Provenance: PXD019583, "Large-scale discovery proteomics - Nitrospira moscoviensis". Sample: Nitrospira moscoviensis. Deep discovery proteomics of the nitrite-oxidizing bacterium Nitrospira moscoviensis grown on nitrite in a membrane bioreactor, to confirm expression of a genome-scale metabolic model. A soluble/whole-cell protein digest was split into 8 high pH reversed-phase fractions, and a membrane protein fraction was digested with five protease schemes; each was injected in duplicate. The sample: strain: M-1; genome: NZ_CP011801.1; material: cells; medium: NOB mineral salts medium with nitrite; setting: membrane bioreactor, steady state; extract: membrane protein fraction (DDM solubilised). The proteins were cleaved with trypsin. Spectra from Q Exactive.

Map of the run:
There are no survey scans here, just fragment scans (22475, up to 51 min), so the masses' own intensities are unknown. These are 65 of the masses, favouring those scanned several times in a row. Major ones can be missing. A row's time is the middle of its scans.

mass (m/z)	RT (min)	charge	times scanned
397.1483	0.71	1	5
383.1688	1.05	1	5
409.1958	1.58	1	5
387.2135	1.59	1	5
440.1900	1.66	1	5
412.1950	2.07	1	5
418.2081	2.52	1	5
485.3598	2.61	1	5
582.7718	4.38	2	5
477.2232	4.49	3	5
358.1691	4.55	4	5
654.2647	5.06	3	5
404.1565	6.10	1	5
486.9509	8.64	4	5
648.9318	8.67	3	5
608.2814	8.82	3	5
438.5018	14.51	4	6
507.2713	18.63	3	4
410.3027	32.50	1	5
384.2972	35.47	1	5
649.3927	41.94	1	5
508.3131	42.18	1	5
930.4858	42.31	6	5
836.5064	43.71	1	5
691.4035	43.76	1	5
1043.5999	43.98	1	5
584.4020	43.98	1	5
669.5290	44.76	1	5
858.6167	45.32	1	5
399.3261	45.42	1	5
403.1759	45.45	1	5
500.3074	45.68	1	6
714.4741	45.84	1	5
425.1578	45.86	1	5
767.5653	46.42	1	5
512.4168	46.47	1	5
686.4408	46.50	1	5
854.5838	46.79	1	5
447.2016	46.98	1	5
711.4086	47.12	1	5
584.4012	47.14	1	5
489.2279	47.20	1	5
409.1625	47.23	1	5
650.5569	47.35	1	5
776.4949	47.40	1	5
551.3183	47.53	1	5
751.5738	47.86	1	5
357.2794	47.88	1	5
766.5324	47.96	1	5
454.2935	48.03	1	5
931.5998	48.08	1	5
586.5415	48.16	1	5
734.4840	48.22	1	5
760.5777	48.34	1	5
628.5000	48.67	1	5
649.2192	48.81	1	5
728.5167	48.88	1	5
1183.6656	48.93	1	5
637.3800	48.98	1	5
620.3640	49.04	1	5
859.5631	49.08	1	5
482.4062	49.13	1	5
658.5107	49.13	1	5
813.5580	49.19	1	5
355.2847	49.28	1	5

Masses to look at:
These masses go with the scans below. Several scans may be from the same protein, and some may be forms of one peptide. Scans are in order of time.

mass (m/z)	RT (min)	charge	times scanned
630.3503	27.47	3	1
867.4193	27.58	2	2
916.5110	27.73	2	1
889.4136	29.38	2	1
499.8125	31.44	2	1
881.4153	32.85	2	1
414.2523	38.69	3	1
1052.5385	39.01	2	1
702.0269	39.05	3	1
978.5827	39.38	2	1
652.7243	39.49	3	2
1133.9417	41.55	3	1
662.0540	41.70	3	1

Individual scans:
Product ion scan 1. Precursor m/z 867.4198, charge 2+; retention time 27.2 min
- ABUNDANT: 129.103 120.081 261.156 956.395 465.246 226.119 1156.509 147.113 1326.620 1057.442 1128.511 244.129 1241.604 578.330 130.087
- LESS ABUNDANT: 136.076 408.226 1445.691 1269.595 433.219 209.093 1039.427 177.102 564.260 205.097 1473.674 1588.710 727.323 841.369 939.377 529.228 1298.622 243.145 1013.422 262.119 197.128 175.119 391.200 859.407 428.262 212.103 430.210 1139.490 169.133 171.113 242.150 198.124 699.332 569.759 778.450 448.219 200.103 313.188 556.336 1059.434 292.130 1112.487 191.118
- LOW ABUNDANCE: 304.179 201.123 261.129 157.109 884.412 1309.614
Peptide call: RFEMYNDTVLGFNK
Estimated probability: 0.99
Ion assignments:
147.113: y1
261.156: y2
408.226: y3
465.246: y4
578.330: y5
778.450: y7
304.179: b2
433.219: b3
564.260: b4
727.323: b5
841.369: b6
956.395: b7
1057.442: b8
529.228: b8^2
1156.509: b9
1269.595: b10
1326.620: b11
1473.674: b12
129.103: y1-H2O
130.087: y1-NH3
243.145: y2-H2O
244.129: y2-NH3
391.200: y3-NH3
448.219: y4-NH3
939.377: b7-NH3
1039.427: b8-H2O
1139.490: b9-NH3
569.759: b9-H2O^2
699.332: a5
1128.511: a9
1241.604: a10
1298.622: a11
1445.691: a12
171.113: int. LG
177.102: int. GF-CO
201.123: int. TV
205.097: int. GF
262.119: int. FN
120.081: imm. F
136.076: imm. Y

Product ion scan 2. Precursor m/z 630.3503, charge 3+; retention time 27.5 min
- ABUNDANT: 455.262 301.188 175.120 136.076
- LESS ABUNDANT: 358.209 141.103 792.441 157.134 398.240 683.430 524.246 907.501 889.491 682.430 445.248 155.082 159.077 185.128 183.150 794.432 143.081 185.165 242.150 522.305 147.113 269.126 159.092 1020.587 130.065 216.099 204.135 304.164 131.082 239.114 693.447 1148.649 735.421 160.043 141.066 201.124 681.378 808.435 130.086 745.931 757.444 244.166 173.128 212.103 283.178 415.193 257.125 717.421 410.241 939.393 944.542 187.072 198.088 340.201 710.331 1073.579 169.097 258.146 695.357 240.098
Peptide call: ASQQIIFRYDVIPGPK[+57.0215]
Estimated probability: 0.60
Other candidates: other (0.40)
Ion assignments:
204.135: y1
301.188: y2
358.209: y3
455.262: y4
681.378: y11^2
159.077: b2
415.193: b4
944.542: b8
283.178: y2-H2O
340.201: y3-H2O
141.066: b2-H2O
269.126: b3-H2O
131.082: a2
136.076: imm. Y

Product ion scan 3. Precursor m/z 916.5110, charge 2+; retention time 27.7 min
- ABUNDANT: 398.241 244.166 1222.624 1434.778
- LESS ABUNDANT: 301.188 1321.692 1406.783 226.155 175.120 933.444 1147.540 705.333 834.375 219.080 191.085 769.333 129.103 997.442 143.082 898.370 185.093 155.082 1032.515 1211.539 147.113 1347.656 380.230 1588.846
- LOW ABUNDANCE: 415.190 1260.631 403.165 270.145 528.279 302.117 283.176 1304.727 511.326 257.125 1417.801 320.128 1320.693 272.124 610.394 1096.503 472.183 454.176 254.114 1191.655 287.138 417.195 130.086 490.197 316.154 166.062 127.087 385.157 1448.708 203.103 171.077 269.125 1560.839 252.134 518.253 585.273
Peptide call: ASQQIIFRYDVIPGPK
Estimated probability: 0.99
Ion assignments:
147.113: y1
244.166: y2
301.188: y3
398.241: y4
511.326: y5
610.394: y6
1191.655: y10
287.138: b3
415.190: b4
528.279: b5
1222.624: b10
1321.692: b11
1434.778: b12
1588.846: b14
129.103: y1-H2O
130.086: y1-NH3
226.155: y2-H2O
283.176: y3-H2O
380.230: y4-H2O
269.125: b3-H2O
1406.783: a12
127.087: int. PG-CO
155.082: int. PG
252.134: int. PGP
257.125: int. QQ
Probably co-isolated: SMTTSLDVVEGM[+15.9949]QFDR (2+, m/z 916.42): y1 175.120, b2 219.080, b3 320.128, y6 769.333, y7 898.370, y8 997.442, y10 1211.539

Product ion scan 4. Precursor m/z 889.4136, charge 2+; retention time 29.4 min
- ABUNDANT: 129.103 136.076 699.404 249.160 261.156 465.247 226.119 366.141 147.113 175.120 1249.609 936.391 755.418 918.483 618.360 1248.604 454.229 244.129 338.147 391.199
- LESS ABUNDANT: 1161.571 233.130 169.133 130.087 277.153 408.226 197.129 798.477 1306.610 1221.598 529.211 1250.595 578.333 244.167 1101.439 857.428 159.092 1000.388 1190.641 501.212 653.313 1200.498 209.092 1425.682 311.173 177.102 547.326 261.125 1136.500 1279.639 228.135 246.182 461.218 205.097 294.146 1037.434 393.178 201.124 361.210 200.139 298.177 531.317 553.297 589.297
Compared with scan 1, the neutral mass is about 43.99 Da heavier. Shared peaks include that scan's y1, y2, y3, y4 and y5. Moved by the same mass: that scan's b7 to 1000.388, b8 to 1101.439, b9 to 1200.498.
Peptide call: [+27.9949]-RFEM[+15.9949]YNDTVLGFNK
Estimated probability: 0.85
Other candidates: other (0.15)
Ion assignments:
147.113: y1
261.156: y2
408.226: y3
465.247: y4
578.333: y5
461.218: b3
1000.388: b7
1101.439: b8
1200.498: b9
129.103: y1-H2O
130.087: y1-NH3
244.129: y2-NH3
391.199: y3-NH3
936.391: b7-CH4SO
1037.434: b8-CH4SO
1136.500: b9-CH4SO
1306.610: b11-CH4SO
136.076: imm. Y

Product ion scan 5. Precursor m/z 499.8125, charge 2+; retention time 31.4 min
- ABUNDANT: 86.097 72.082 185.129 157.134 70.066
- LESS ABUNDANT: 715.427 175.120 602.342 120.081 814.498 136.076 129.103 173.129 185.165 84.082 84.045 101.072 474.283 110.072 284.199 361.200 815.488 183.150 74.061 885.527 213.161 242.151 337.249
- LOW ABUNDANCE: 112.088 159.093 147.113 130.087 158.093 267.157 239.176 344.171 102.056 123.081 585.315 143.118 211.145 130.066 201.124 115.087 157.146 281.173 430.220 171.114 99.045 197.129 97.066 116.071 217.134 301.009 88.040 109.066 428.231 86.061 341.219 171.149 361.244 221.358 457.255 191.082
Peptide call: LAVLQLWR
Estimated probability: 0.99
Ion assignments:
175.120: y1
361.200: y2
474.283: y3
602.342: y4
715.427: y5
814.498: y6
885.527: y7
185.129: b2
284.199: b3
158.093: y1-NH3
344.171: y2-NH3
457.255: y3-NH3
585.315: y4-NH3
157.134: a2
143.118: int. AV-CO
171.114: int. AV
185.165: int. VL-CO
213.161: int. VL
242.151: int. LQ
341.219: int. VLQ
428.231: int. QLW
72.082: imm. V
84.045: imm. Q-NH3
86.097: imm. L/I
101.072: imm. Q
112.088: imm. R-NH3
159.093: imm. W

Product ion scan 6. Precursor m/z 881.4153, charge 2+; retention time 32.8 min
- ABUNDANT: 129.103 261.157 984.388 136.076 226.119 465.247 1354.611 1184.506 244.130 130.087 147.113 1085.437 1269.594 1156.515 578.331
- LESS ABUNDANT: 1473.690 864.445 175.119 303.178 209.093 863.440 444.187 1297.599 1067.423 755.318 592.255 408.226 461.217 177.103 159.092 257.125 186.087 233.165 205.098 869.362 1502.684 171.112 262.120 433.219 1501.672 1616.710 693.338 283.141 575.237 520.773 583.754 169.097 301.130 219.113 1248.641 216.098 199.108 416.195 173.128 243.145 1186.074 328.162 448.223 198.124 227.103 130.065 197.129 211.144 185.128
Relative to scan 4, this peptide measures about 16.00 Da lighter. The peaks in common include scan 4's b3, y1, y2, y3, y4 and y5. Moved by the same mass: scan 4's b7 to 984.388, b8 to 1085.437, b9 to 1184.506.
Peptide call: [+27.9949]-RFEMYNDTVLGFNK
Estimated probability: 0.75
Other candidates: other (0.25)
Ion assignments:
147.113: y1
261.157: y2
408.226: y3
465.247: y4
578.331: y5
461.217: b3
592.255: b4
755.318: b5
869.362: b6
984.388: b7
1085.437: b8
1184.506: b9
1297.599: b10
1354.611: b11
1501.672: b12
129.103: y1-H2O
130.087: y1-NH3
243.145: y2-H2O
244.130: y2-NH3
448.223: y4-NH3
444.187: b3-NH3
1067.423: b8-H2O
583.754: b9-H2O^2
433.219: a3
1156.515: a9
1269.594: a10
1473.690: a12
171.112: int. LG
177.103: int. GF-CO
205.098: int. GF
262.120: int. FN
136.076: imm. Y
1502.684: b12 isotope

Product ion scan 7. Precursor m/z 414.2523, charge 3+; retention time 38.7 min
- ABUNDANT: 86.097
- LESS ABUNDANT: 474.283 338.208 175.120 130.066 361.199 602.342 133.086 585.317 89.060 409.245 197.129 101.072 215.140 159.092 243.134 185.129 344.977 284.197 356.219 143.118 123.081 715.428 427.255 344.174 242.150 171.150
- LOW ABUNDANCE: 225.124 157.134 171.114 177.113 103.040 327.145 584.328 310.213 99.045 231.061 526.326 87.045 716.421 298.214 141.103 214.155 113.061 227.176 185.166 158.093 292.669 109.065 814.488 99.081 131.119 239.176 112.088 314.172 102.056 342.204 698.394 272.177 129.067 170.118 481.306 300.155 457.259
Relative to scan 5, the neutral mass is about 242.12 Da heavier. The peaks in common include that scan's y1, y2, y3, y4, y5 and y6. Moved by the same mass: that scan's b2 to 427.255 (b4 here), b3 to 526.326 (b5 here).
Peptide call: ELLAVLQLWR
Estimated probability: 0.99
Ion assignments:
175.120: y1
361.199: y2
474.283: y3
602.342: y4
715.428: y5
814.488: y6
243.134: b2
356.219: b3
427.255: b4
526.326: b5
158.093: y1-NH3
344.174: y2-NH3
457.259: y3-NH3
584.328: y4-H2O
585.317: y4-NH3
698.394: y5-NH3
225.124: b2-H2O
338.208: b3-H2O
409.245: b4-H2O
102.056: a1
215.140: a2
143.118: int. AV-CO
157.134: int. LA-CO
171.114: int. AV
185.129: int. LA
214.155: int. LQ-CO
227.176: int. LL
242.150: int. LQ
284.197: int. LAV
298.214: int. LLA
86.097: imm. L/I
101.072: imm. Q
112.088: imm. R-NH3
159.092: imm. W

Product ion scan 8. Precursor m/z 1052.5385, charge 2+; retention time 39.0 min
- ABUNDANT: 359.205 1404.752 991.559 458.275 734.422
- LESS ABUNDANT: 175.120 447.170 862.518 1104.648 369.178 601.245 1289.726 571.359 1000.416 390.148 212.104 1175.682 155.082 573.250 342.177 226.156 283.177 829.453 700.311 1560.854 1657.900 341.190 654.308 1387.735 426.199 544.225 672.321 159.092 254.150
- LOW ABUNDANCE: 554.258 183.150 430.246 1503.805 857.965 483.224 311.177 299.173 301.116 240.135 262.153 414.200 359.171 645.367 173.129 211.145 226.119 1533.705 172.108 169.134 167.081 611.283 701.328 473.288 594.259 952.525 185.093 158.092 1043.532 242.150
Peptide call: [-17.0265]-QMFGPGVDNAIEKYLVPSR
Estimated probability: 0.99
Ion assignments:
175.120: y1
262.153: y2
359.205: y3
458.275: y4
571.359: y5
734.422: y6
862.518: y7
991.559: y8
1104.648: y9
1175.682: y10
1289.726: y11
645.367: y11^2
1404.752: y12
1560.854: y14
1657.900: y15
829.453: y15^2
857.965: y16^2
390.148: b3
447.170: b4
544.225: b5
601.245: b6
700.311: b7
1000.416: b10
1533.705: b14
158.092: y1-NH3
341.190: y3-H2O
342.177: y3-NH3
1387.735: y12-NH3
573.250: a6
672.321: a7
1043.532: precursor-H2O^2
155.082: int. GP
167.081: int. PS-H2O
185.093: int. PS
212.104: int. GPG
254.150: int. PGV
299.173: int. NAI
301.116: int. DNA
359.171: int. FGPG
369.178: int. PGVD
414.200: int. DNAI
483.224: int. PGVDN
554.258: int. PGVDNA

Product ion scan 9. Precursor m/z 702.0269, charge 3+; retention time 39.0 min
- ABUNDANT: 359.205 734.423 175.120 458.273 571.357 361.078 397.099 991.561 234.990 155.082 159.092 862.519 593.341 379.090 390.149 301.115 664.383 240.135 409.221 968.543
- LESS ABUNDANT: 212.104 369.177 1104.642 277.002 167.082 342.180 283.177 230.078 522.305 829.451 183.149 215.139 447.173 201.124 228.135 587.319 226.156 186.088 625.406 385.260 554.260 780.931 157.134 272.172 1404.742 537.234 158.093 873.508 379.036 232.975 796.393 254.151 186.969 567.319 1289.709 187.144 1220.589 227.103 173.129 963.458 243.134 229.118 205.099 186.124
Same neutral mass as scan 8, in a different charge state and at about the same time. The peaks in common include that scan's y4, y5, y6, y7, y8, y9, y12 and y15^2.
Peptide call: [-17.0265]-QMFGPGVDNAIEKYLVPSR
Estimated probability: 0.99
Ion assignments:
175.120: y1
359.205: y3
458.273: y4
571.357: y5
734.423: y6
862.519: y7
991.561: y8
1104.642: y9
1404.742: y12
780.931: y14^2
829.451: y15^2
390.149: b3
447.173: b4
158.093: y1-NH3
342.180: y3-NH3
212.104: int. GPG
254.151: int. PGV
301.115: int. DNA
369.177: int. PGVD
554.260: int. PGVDNA

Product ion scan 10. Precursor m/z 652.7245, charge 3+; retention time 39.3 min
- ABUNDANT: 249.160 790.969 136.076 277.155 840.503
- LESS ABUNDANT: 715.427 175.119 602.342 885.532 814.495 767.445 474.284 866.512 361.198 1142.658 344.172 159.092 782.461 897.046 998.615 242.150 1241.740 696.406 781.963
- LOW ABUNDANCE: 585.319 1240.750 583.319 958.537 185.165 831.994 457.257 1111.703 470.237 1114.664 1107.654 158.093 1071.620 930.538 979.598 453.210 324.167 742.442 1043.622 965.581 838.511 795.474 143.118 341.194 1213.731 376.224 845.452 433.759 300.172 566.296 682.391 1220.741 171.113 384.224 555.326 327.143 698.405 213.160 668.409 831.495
Compared with scan 7, this peptide measures about 715.42 Da heavier. Shared peaks include that scan's y1, y2, y3, y4, y5 and y6. Shifted by that mass: that scan's b2 to 958.537 (b8 here), b3 to 1071.620 (b9 here), b4 to 1142.658 (b10 here).
Peptide call: YLVPSRELLAVLQLWR
Estimated probability: 0.99
Ion assignments:
175.119: y1
361.198: y2
474.284: y3
602.342: y4
715.427: y5
814.495: y6
885.532: y7
998.615: y8
1111.703: y9
1240.750: y10
742.442: y12^2
790.969: y13^2
840.503: y14^2
897.046: y15^2
277.155: b2
376.224: b3
845.452: b7
958.537: b8
1071.620: b9
1142.658: b10
158.093: y1-NH3
344.172: y2-NH3
457.257: y3-NH3
585.319: y4-NH3
781.963: y13-H2O^2
782.461: y13-NH3^2
831.495: y14-H2O^2
831.994: y14-NH3^2
698.405: b6-H2O
249.160: a2
930.538: a8
1043.622: a9
1114.664: a10
143.118: int. AV-CO
171.113: int. AV
185.165: int. LV-CO
213.160: int. LV
242.150: int. LQ
300.172: int. LW
341.194: int. PSR
470.237: int. PSRE
583.319: int. PSREL
696.406: int. PSRELL
136.076: imm. Y
159.092: imm. W

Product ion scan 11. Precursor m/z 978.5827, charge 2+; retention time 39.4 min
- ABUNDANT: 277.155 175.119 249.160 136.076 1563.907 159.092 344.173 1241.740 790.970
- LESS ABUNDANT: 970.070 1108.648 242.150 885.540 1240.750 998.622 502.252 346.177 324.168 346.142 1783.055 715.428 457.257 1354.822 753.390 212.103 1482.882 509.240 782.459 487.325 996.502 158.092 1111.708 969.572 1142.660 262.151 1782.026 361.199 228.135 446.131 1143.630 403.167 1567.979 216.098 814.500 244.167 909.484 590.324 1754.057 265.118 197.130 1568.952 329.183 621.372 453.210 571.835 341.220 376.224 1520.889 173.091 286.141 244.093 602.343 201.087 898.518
Same neutral mass as scan 10, at another charge and at about the same time. The peaks in common include scan 10's y4, y5, y6, y7, y8, y9, y10 and y13^2.
Peptide call: YLVPSRELLAVLQLWR
Estimated probability: 0.99
Ion assignments:
175.119: y1
361.199: y2
602.343: y4
715.428: y5
814.500: y6
885.540: y7
998.622: y8
1111.708: y9
1240.750: y10
790.970: y13^2
277.155: b2
376.224: b3
1142.660: b10
571.835: b10^2
1241.740: b11
621.372: b11^2
1354.822: b12
1482.882: b13
1782.026: b15
158.092: y1-NH3
344.173: y2-NH3
457.257: y3-NH3
1563.907: y13-NH3
782.459: y13-NH3^2
249.160: a2
969.572: precursor-H2O^2
970.070: precursor-NH3^2
197.130: int. VP
242.150: int. LQ
341.220: int. VLQ
136.076: imm. Y
159.092: imm. W

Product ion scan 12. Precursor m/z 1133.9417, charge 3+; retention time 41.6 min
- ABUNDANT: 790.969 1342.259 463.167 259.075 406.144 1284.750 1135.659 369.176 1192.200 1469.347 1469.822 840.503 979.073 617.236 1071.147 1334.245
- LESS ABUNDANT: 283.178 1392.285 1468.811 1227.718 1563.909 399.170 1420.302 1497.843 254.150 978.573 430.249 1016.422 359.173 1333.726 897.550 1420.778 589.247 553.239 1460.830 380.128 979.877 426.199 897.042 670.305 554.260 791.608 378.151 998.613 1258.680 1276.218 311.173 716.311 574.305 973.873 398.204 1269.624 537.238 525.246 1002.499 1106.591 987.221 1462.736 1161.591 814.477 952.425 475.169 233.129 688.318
Compared with scan 10, this peptide measures about 1443.65 Da heavier. The peaks in common include that scan's y8, y13^2, y14^2 and y15^2.
Peptide call: QMFGPGVDNAIEK[+57.0215]YLVPSRELLAVLQLWR
Estimated probability: 0.85
Other candidates: other (0.15)
Ion assignments:
998.613: y8
790.969: y13^2
840.503: y14^2
897.042: y15^2
978.573: y16^2
1071.147: y17^2
1135.659: y18^2
1192.200: y19^2
1227.718: y20^2
1284.750: y21^2
1342.259: y22^2
1420.302: y24^2
1468.811: y25^2
1002.499: b18^2
1563.909: y13-NH3
1276.218: y21-NH3^2
1333.726: y22-NH3^2
254.150: int. PGV
311.173: int. GPGV
359.173: int. FGPG
369.176: int. PGVD
554.260: int. PGVDNA
897.550: y15^2 isotope
979.073: y16^2 isotope

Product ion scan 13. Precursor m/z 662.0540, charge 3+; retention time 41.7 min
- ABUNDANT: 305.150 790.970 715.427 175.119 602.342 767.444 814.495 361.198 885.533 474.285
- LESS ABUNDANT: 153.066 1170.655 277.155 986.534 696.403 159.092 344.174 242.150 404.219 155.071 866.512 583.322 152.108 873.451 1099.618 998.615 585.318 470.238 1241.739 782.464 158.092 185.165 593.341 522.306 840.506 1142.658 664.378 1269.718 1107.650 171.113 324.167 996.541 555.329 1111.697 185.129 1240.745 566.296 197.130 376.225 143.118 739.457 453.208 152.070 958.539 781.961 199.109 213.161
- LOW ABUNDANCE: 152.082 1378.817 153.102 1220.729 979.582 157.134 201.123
Compared with scan 10, this peptide measures about 27.99 Da heavier. The peaks in common include that scan's y5, y6, y7, y8, y9, y10, y13^2 and y14^2. Shifted by that mass: scan 10's b2 to 305.150, b3 to 404.219, b7 to 873.451, b8 to 986.534, b9 to 1099.618.
Peptide call: [+27.9949]-YLVPSRELLAVLQLWR
Estimated probability: 0.90
Ion assignments:
175.119: y1
361.198: y2
474.285: y3
602.342: y4
715.427: y5
814.495: y6
885.533: y7
998.615: y8
1111.697: y9
1240.745: y10
790.970: y13^2
840.506: y14^2
305.150: b2
404.219: b3
873.451: b7
986.534: b8
1099.618: b9
1170.655: b10
1269.718: b11
158.092: y1-NH3
344.174: y2-NH3
585.318: y4-NH3
781.961: y13-H2O^2
277.155: a2
376.225: a3
958.539: a8
1142.658: a10
143.118: int. AV-CO
157.134: int. LA-CO
171.113: int. AV
185.129: int. LA
185.165: int. LV-CO
197.130: int. VP
213.161: int. LV
242.150: int. LQ
470.238: int. PSRE
583.322: int. PSREL
696.403: int. PSRELL
159.092: imm. W
782.464: y13-H2O^2 isotope

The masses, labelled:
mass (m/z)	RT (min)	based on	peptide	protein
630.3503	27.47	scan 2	ASQQIIFRYDVIPGPK[+57.0215] (uncertain)	Putative Nitrite oxidoreductase, beta subunit (A0A0K2GJX9), if the peptide is right
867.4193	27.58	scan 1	RFEMYNDTVLGFNK	Putative Nitrite oxidoreductase, beta subunit (A0A0K2GJX9)
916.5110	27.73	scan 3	ASQQIIFRYDVIPGPK	Putative Nitrite oxidoreductase, beta subunit (A0A0K2GJX9)
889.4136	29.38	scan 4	[+27.9949]-RFEM[+15.9949]YNDTVLGFNK	Putative Nitrite oxidoreductase, beta subunit (A0A0K2GJX9)
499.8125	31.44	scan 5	LAVLQLWR	Putative Nitrite oxidoreductase, beta subunit (A0A0K2GJX9)
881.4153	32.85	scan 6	[+27.9949]-RFEMYNDTVLGFNK (uncertain)	Putative Nitrite oxidoreductase, beta subunit (A0A0K2GJX9), if the peptide is right
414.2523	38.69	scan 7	ELLAVLQLWR	Putative Nitrite oxidoreductase, beta subunit (A0A0K2GJX9)
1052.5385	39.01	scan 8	[-17.0265]-QMFGPGVDNAIEKYLVPSR	Putative Nitrite oxidoreductase, beta subunit (A0A0K2GJX9)
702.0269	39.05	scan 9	[-17.0265]-QMFGPGVDNAIEKYLVPSR	Putative Nitrite oxidoreductase, beta subunit (A0A0K2GJX9)
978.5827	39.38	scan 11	YLVPSRELLAVLQLWR	Putative Nitrite oxidoreductase, beta subunit (A0A0K2GJX9)
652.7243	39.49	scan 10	YLVPSRELLAVLQLWR	Putative Nitrite oxidoreductase, beta subunit (A0A0K2GJX9)
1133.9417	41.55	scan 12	QMFGPGVDNAIEK[+57.0215]YLVPSRELLAVLQLWR	Putative Nitrite oxidoreductase, beta subunit (A0A0K2GJX9)
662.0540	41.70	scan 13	[+27.9949]-YLVPSRELLAVLQLWR	Putative Nitrite oxidoreductase, beta subunit (A0A0K2GJX9)

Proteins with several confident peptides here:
- Scans 1, 3, 4, 5, 7, 8, 9, 10, 11, 12 and 13: 7 peptides of Putative Nitrite oxidoreductase, beta subunit (NITMOv2_4533, A0A0K2GJX9). These scans cover residues 337-381 and 391-404 of its 429 residues. Scans 2 and 6 may belong here too.